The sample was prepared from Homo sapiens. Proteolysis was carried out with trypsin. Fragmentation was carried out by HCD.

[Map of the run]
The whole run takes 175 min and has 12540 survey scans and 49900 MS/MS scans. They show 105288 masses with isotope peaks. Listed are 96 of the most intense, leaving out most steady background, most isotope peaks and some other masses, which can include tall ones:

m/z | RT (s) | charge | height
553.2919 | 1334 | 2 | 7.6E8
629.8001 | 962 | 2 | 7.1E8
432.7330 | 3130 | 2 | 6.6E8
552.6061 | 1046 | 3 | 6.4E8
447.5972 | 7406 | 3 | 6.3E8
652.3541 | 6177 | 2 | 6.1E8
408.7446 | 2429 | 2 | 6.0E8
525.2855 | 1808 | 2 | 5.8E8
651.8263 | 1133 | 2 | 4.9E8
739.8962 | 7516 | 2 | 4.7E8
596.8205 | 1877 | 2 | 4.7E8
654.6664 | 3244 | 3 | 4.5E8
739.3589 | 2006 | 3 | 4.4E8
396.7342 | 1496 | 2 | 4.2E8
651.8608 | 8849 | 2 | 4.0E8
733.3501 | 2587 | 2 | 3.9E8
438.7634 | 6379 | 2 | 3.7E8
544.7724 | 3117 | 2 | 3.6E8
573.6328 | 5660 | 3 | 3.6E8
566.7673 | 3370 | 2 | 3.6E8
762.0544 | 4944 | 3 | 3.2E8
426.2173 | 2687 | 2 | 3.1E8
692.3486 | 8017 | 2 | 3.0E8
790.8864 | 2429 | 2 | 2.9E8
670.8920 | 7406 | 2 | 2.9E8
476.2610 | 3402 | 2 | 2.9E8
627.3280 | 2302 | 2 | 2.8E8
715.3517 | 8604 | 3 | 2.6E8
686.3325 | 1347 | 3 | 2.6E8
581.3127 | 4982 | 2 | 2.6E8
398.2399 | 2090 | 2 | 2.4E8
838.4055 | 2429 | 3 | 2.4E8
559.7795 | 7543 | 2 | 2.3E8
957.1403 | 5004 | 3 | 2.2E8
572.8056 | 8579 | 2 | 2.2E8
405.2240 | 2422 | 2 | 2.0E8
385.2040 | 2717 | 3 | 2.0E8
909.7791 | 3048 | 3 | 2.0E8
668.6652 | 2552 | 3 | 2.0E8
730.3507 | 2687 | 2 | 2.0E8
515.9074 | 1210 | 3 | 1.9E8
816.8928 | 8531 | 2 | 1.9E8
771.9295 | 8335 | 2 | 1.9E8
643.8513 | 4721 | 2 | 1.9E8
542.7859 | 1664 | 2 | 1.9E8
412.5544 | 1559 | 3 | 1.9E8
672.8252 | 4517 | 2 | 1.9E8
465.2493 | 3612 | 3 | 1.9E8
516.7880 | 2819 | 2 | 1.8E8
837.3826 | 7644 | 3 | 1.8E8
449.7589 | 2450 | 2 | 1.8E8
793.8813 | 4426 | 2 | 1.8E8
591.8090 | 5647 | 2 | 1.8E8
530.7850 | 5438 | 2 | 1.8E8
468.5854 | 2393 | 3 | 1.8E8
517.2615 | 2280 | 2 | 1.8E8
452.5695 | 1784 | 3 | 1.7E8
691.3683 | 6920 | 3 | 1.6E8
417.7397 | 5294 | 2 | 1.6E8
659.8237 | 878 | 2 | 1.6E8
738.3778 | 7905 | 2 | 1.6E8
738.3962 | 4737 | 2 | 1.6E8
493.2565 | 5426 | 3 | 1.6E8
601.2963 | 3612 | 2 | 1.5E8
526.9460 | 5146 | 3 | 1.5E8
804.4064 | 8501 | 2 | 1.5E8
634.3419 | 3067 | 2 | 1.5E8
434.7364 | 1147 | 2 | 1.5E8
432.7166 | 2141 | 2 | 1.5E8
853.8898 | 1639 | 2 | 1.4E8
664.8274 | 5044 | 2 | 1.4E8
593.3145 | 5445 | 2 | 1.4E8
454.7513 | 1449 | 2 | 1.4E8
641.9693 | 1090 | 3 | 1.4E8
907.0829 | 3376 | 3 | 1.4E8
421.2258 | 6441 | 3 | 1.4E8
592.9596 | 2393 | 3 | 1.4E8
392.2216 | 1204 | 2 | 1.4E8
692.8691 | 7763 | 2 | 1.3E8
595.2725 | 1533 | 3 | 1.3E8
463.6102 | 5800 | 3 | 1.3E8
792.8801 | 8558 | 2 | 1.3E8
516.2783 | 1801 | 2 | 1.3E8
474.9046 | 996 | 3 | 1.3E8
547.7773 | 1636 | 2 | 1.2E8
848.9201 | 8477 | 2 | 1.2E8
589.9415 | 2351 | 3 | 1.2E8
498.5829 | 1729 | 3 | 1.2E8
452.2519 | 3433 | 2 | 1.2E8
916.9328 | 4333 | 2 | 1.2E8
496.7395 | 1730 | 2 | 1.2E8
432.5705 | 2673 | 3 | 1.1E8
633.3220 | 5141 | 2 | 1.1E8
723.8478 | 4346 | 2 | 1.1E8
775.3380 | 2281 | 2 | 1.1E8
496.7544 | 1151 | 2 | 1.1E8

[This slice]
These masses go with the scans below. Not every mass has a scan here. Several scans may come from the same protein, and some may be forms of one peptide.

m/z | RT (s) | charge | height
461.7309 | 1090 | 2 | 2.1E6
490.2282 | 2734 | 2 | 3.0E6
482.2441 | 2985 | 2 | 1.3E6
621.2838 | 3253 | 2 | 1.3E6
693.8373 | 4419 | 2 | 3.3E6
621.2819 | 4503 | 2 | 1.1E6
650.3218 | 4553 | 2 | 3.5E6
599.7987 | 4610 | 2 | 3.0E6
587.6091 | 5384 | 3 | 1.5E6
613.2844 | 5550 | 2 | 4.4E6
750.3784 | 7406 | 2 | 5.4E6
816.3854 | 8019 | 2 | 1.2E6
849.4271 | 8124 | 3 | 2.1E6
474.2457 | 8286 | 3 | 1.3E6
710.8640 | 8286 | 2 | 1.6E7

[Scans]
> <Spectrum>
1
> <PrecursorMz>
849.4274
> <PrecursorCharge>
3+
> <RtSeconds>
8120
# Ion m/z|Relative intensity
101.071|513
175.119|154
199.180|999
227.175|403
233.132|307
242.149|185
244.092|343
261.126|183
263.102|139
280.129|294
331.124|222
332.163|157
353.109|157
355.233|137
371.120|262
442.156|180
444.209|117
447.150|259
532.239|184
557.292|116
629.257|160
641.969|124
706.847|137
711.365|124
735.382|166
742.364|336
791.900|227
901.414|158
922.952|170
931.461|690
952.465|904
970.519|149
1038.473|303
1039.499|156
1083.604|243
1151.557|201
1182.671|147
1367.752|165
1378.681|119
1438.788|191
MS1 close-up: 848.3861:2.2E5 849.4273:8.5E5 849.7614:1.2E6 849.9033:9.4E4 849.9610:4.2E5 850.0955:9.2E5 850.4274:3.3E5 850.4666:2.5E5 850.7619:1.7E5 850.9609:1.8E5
Call: LLQDSGAPDGTLNIIHGQHEAVNF (prob. 0.90)
Fragment assignments: 280.13: y2+ | 901.41: y8+ | 1038.47: y9+ | 1151.56: y10+ | 1378.68: y12+ | 931.46: y17++ | 227.18: b2+ | 355.23: b3+ | 557.29: b5+ | 263.10: y2-NH3+ | 922.95: y17-NH3++ | 199.18: a2+ | 331.12: int. QDS | 444.21: int. LQDS | 101.07: Imm-Q

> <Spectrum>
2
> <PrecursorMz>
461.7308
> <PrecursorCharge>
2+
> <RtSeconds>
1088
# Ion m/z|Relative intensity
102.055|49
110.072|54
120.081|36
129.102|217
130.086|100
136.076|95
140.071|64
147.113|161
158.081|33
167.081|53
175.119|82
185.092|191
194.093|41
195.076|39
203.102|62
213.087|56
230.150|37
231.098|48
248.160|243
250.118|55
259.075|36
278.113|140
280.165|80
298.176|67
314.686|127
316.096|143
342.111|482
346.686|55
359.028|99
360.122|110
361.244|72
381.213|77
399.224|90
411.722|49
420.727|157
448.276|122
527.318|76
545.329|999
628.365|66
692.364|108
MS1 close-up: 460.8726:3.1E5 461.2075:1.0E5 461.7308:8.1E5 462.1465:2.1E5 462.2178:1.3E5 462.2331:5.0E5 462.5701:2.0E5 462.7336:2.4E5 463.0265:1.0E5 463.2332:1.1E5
Call: ETM(+15.99)PSITK (prob. 0.99)
Fragment assignments: 147.11: y1+ | 248.16: y2+ | 361.24: y3+ | 448.28: y4+ | 545.33: y5+ | 692.36: y6+ | 346.69: y6++ | 231.10: b2+ | 129.10: y1-H2O+ | 130.09: y1-NH3+ | 230.15: y2-H2O+ | 527.32: y5-H2O+ | 628.37: y6-CH4SO+ | 314.69: y6-CH4SO++ | 213.09: b2-H2O+ | 360.12: b3-H2O+ | 102.06: a1+ | 203.10: a2+ | 167.08: int. PS-H2O | 185.09: int. PS | 280.17: int. PSI-H2O | 298.18: int. PSI | 399.22: int. PSIT

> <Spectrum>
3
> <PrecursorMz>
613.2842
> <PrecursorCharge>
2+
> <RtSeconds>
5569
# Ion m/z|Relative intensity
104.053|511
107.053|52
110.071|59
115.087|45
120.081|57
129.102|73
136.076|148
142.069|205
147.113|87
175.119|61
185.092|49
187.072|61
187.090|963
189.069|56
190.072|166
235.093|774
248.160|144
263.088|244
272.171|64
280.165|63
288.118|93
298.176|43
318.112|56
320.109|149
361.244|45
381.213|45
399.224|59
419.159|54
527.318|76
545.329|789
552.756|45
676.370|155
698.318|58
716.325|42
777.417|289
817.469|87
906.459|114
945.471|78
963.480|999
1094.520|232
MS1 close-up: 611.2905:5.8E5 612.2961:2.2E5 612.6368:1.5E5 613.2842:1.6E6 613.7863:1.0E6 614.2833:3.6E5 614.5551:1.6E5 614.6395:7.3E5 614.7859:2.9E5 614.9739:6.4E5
Compared with scan 2, this peptide measures about 303.11 Da heavier. Recurring here: that scan's y1+, y2+, y3+ and y5+.
Call: MMGETMPSITK (prob. 0.99)
Fragment assignments: 147.11: y1+ | 248.16: y2+ | 361.24: y3+ | 545.33: y5+ | 676.37: y6+ | 777.42: y7+ | 906.46: y8+ | 963.48: y9+ | 1094.52: y10+ | 263.09: b2+ | 320.11: b3+ | 129.10: y1-H2O+ | 527.32: y5-H2O+ | 945.47: y9-H2O+ | 235.09: a2+ | 185.09: int. PS | 187.07: int. GE | 189.07: int. MG | 280.17: int. PSI-H2O | 288.12: int. GET | 298.18: int. PSI | 318.11: int. MGE | 399.22: int. PSIT | 419.16: int. MGET | 104.05: Imm-M

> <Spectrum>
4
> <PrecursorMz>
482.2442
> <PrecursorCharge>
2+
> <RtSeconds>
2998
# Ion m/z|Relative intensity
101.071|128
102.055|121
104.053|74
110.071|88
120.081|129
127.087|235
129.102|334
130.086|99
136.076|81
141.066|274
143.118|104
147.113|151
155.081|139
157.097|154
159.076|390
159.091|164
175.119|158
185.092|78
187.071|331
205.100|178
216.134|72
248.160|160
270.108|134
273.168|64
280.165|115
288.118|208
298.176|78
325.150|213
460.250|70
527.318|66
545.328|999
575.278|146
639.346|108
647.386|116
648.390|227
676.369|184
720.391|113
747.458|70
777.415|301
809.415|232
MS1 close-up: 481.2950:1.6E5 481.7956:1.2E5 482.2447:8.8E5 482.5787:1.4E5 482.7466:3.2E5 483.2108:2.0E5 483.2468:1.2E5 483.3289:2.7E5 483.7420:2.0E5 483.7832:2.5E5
Against scan 3, this peptide measures about 262.08 Da lighter. Recurring here: scan 3's y1+, y2+, y5+, y6+ and y7+.
Call: GETMPSITK (prob. 0.99)
Fragment assignments: 147.11: y1+ | 248.16: y2+ | 545.33: y5+ | 273.17: y5++ | 676.37: y6+ | 777.42: y7+ | 187.07: b2+ | 288.12: b3+ | 129.10: y1-H2O+ | 130.09: y1-NH3+ | 527.32: y5-H2O+ | 270.11: b3-H2O+ | 159.08: a2+ | 157.10: int. PS-CO | 185.09: int. PS | 280.17: int. PSI-H2O | 298.18: int. PSI | 102.06: Imm-E | 104.05: Imm-M

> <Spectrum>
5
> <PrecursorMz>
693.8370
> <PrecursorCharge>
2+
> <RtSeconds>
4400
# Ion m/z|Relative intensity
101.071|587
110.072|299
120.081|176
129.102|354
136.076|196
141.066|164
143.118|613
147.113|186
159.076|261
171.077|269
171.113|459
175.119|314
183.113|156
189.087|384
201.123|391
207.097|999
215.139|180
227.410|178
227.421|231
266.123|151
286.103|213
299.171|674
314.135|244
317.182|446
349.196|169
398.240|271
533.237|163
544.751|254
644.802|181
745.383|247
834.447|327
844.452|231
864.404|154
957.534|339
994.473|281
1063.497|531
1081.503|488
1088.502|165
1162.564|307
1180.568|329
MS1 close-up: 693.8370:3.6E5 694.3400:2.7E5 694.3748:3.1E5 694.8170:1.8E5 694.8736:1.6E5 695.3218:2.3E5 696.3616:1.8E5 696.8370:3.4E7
Call: GLQVVEHAC(+57.02)SVTS (prob. 0.99)
Fragment assignments: 207.10: y2+ | 1088.50: y10+ | 544.75: y10++ | 171.11: b2+ | 299.17: b3+ | 398.24: b4+ | 834.45: b8+ | 994.47: b9+ | 1081.50: b10+ | 1180.57: b11+ | 189.09: y2-H2O+ | 1063.50: b10-H2O+ | 1162.56: b11-H2O+ | 143.12: a2+ | 183.11: int. VT-H2O | 201.12: int. VT | 101.07: Imm-Q | 110.07: Imm-H

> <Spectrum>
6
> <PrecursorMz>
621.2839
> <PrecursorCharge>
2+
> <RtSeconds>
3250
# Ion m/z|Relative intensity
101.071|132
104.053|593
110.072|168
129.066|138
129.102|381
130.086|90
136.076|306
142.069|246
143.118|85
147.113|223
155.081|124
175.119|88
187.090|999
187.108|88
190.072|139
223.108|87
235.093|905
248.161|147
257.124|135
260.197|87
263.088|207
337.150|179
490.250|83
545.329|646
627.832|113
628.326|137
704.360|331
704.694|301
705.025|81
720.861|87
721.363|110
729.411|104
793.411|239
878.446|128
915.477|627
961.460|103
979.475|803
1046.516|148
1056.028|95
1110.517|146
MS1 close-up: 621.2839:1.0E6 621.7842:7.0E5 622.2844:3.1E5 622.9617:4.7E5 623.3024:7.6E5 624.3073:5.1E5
Compared with scan 3, this peptide measures about 16.00 Da heavier. Shared peaks include that scan's b2+, y1+, y2+ and y5+. Shifted by that mass: that scan's y7+ to 793.41, y9+ to 979.48, y10+ to 1110.52.
Call: MMGETM(+15.99)PSITK (prob. 0.99)
Fragment assignments: 147.11: y1+ | 248.16: y2+ | 545.33: y5+ | 793.41: y7+ | 979.48: y9+ | 1110.52: y10+ | 263.09: b2+ | 129.10: y1-H2O+ | 130.09: y1-NH3+ | 729.41: y7-CH4SO+ | 915.48: y9-CH4SO+ | 961.46: y9-H2O+ | 1046.52: y10-CH4SO+ | 235.09: a2+ | 104.05: Imm-M

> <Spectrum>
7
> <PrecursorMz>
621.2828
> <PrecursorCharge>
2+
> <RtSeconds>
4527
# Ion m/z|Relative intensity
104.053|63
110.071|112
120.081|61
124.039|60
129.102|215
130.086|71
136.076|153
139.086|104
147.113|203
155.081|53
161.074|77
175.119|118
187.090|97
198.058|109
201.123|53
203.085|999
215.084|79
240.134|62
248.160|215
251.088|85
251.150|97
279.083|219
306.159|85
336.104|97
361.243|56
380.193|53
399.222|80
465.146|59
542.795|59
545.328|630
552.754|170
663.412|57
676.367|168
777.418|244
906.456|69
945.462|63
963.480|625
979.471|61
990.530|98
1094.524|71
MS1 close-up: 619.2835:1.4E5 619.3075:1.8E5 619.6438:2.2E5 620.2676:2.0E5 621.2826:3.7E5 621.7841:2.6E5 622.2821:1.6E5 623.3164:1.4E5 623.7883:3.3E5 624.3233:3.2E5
The same precursor as scan 6, but 21 min later. A modification may sit on another residue here, which would move the fragments between the two sites. Shared peaks include that scan's y1+, y2+ and y5+.
Call: M(+15.99)MGETMPSITK (prob. 0.85) or MM(+15.99)GETMPSITK (prob. 0.15)
The fragments leave the site open.
Fragment assignments, assuming the first: 147.11: y1+ | 248.16: y2+ | 361.24: y3+ | 545.33: y5+ | 676.37: y6+ | 777.42: y7+ | 906.46: y8+ | 963.48: y9+ | 1094.52: y10+ | 279.08: b2+ | 336.10: b3+ | 465.15: b4+ | 129.10: y1-H2O+ | 130.09: y1-NH3+ | 945.46: y9-H2O+ | 215.08: b2-CH4SO+ | 251.09: a2+ | 201.12: int. SI | 399.22: int. PSIT | 104.05: Imm-M

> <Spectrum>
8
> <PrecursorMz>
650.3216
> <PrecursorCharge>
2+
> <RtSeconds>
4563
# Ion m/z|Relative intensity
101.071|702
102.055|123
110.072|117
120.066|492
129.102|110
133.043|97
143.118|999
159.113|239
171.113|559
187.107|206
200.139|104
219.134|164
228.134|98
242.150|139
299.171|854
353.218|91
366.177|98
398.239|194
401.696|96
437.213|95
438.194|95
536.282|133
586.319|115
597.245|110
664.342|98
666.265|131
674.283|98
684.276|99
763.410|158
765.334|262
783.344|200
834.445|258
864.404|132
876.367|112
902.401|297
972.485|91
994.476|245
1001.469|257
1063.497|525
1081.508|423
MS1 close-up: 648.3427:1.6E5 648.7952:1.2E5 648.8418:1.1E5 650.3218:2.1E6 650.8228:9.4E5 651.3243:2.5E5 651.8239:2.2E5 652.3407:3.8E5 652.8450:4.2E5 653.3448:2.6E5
Against scan 5, this peptide measures about 87.03 Da lighter. The peaks in common include scan 5's b2+, b3+, b4+, b8+, b9+ and b10+. Moved by the same mass: that scan's y2+ to 120.07 (y1+ here), y10+ to 1001.47 (y9+ here).
Call: GLQVVEHAC(+57.02)SVT (prob. 0.99)
Fragment assignments: 120.07: y1+ | 219.13: y2+ | 902.40: y8+ | 1001.47: y9+ | 171.11: b2+ | 299.17: b3+ | 398.24: b4+ | 763.41: b7+ | 834.45: b8+ | 994.48: b9+ | 1081.51: b10+ | 102.06: y1-H2O+ | 1063.50: b10-H2O+ | 143.12: a2+ | 159.11: int. SV-CO | 187.11: int. SV | 200.14: int. QV-CO | 228.13: int. QV | 242.15: int. LQ | 366.18: int. VEH | 437.21: int. VEHA | 101.07: Imm-Q | 110.07: Imm-H | 133.04: Imm-C(cam)

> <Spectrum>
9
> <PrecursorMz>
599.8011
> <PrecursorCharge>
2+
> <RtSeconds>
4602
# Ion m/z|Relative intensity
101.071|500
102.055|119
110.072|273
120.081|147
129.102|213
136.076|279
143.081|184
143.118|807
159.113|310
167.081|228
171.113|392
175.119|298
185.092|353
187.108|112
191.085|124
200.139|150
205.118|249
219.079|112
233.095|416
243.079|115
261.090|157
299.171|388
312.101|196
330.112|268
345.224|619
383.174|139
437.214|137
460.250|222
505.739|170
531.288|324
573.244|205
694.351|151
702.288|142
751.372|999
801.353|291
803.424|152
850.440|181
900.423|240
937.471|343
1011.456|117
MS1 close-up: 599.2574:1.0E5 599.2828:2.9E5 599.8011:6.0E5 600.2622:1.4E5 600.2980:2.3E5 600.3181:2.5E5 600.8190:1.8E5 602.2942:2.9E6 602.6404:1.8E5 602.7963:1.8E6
Relative to scan 8, this peptide measures about 101.04 Da lighter. Shared peaks include scan 8's b2+ and b3+. Shifted by that mass: that scan's y8+ to 801.35 (y7+ here), y9+ to 900.42 (y8+ here).
Call: GLQVVEHAC(+57.02)SV (prob. 0.90)
Fragment assignments: 205.12: y2+ | 573.24: y5+ | 702.29: y6+ | 801.35: y7+ | 900.42: y8+ | 171.11: b2+ | 299.17: b3+ | 187.11: y2-H2O+ | 1011.46: y9-NH3+ | 505.74: y9-H2O++ | 143.12: a2+ | 437.21: int. VEHA | 101.07: Imm-Q | 102.06: Imm-E | 110.07: Imm-H

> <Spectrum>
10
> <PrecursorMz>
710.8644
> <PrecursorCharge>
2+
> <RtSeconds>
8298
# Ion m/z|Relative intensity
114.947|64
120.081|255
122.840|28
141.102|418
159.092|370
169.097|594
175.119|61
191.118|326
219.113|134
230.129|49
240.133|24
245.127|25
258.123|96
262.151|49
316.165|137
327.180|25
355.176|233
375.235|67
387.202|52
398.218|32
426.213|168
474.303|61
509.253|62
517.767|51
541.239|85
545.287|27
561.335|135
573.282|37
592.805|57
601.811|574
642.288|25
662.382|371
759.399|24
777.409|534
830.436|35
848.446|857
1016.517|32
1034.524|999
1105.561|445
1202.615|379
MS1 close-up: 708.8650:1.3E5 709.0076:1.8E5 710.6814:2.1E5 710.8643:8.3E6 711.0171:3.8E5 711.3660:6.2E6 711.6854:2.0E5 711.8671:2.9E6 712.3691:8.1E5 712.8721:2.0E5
Call: AFPAWADTSVLSR (prob. 0.99)
Fragment assignments: 175.12: y1+ | 262.15: y2+ | 375.24: y3+ | 474.30: y4+ | 561.34: y5+ | 662.38: y6+ | 777.41: y7+ | 848.45: y8+ | 1034.52: y9+ | 517.77: y9++ | 1105.56: y10+ | 1202.62: y11+ | 601.81: y11++ | 219.11: b2+ | 316.17: b3+ | 387.20: b4+ | 573.28: b5+ | 245.13: y2-NH3+ | 759.40: y7-H2O+ | 830.44: y8-H2O+ | 1016.52: y9-H2O+ | 509.25: y9-NH3++ | 592.81: y11-H2O++ | 191.12: a2+ | 545.29: a5+ | 141.10: int. PA-CO | 169.10: int. PA | 230.13: int. AW-CO | 258.12: int. AW | 355.18: int. PAW | 426.21: int. PAWA | 541.24: int. PAWAD | 642.29: int. PAWADT | 120.08: Imm-F | 159.09: Imm-W

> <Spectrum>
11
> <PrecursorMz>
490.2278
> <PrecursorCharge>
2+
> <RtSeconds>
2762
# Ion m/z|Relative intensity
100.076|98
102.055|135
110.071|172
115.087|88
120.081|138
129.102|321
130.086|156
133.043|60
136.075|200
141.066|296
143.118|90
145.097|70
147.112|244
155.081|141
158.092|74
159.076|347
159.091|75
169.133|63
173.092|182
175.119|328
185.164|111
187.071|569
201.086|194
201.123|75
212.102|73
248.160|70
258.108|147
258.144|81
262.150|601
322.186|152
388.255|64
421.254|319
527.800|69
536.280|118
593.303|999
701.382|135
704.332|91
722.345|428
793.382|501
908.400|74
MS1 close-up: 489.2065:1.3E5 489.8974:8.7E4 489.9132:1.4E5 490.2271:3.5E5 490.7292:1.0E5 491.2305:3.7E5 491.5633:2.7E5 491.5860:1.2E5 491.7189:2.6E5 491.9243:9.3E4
Call: ADAEGDVFR (prob. 0.99)
Fragment assignments: 175.12: y1+ | 322.19: y2+ | 421.25: y3+ | 536.28: y4+ | 593.30: y5+ | 722.35: y6+ | 793.38: y7+ | 908.40: y8+ | 187.07: b2+ | 258.11: b3+ | 158.09: y1-NH3+ | 704.33: y6-H2O+ | 159.08: a2+ | 173.09: int. AE-CO | 201.09: int. AE | 102.06: Imm-E | 120.08: Imm-F

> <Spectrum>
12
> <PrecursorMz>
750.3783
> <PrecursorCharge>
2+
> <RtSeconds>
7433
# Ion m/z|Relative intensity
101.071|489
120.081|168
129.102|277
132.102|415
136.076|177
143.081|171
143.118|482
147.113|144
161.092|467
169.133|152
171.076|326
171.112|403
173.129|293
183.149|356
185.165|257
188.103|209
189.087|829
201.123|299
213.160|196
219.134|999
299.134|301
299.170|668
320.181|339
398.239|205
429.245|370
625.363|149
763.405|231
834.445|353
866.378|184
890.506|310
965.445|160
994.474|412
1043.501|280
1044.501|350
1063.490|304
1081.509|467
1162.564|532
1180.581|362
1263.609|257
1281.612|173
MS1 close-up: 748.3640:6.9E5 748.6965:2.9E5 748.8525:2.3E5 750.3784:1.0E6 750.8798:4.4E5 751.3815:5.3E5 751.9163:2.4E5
Relative to scan 5, the neutral mass is about 113.08 Da heavier. Shared peaks include that scan's b2+, b3+, b4+, b8+, b9+, b10+ and b11+. Shifted by that mass: that scan's y2+ to 320.18 (y3+ here).
Call: GLQVVEHAC(+57.02)SVTSL (prob. 0.99)
Fragment assignments: 132.10: y1+ | 219.13: y2+ | 320.18: y3+ | 171.11: b2+ | 299.17: b3+ | 398.24: b4+ | 763.41: b7+ | 834.45: b8+ | 994.47: b9+ | 1081.51: b10+ | 1180.58: b11+ | 1281.61: b12+ | 201.12: y2-H2O+ | 1063.49: b10-H2O+ | 1162.56: b11-H2O+ | 1263.61: b12-H2O+ | 143.12: a2+ | 161.09: int. TS-CO | 171.08: int. TS-H2O | 189.09: int. TS | 101.07: Imm-Q

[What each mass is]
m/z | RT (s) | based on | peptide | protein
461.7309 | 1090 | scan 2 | ETM(+15.99)PSITK | ALDH6A1
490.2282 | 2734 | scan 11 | ADAEGDVFR | ALDH6A1
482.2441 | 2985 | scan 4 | GETMPSITK | ALDH6A1
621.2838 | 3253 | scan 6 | MMGETM(+15.99)PSITK | ALDH6A1
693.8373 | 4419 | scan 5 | GLQVVEHAC(+57.02)SVTS | ALDH6A1
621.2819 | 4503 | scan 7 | M(+15.99)MGETMPSITK (site uncertain) | ALDH6A1
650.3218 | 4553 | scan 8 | GLQVVEHAC(+57.02)SVT | ALDH6A1
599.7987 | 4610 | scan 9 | GLQVVEHAC(+57.02)SV | ALDH6A1
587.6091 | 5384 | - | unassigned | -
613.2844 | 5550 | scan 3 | MMGETMPSITK | ALDH6A1
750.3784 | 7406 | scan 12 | GLQVVEHAC(+57.02)SVTSL | ALDH6A1
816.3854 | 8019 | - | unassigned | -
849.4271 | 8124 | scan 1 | LLQDSGAPDGTLNIIHGQHEAVNF | ALDH6A1
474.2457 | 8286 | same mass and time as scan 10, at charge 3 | AFPAWADTSVLSR | ALDH6A1
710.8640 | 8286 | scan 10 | AFPAWADTSVLSR | ALDH6A1

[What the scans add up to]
- Scans 1, 2, 3, 4, 5, 6, 7, 8, 9, 10, 11 and 12: 10 peptides of Methylmalonate-semialdehyde/malonate-semialdehyde dehydrogenase [acylating], mitochondrial (ALDH6A1, Q02252). These scans cover residues 89-101, 132-165 and 224-247 of its 535 residues.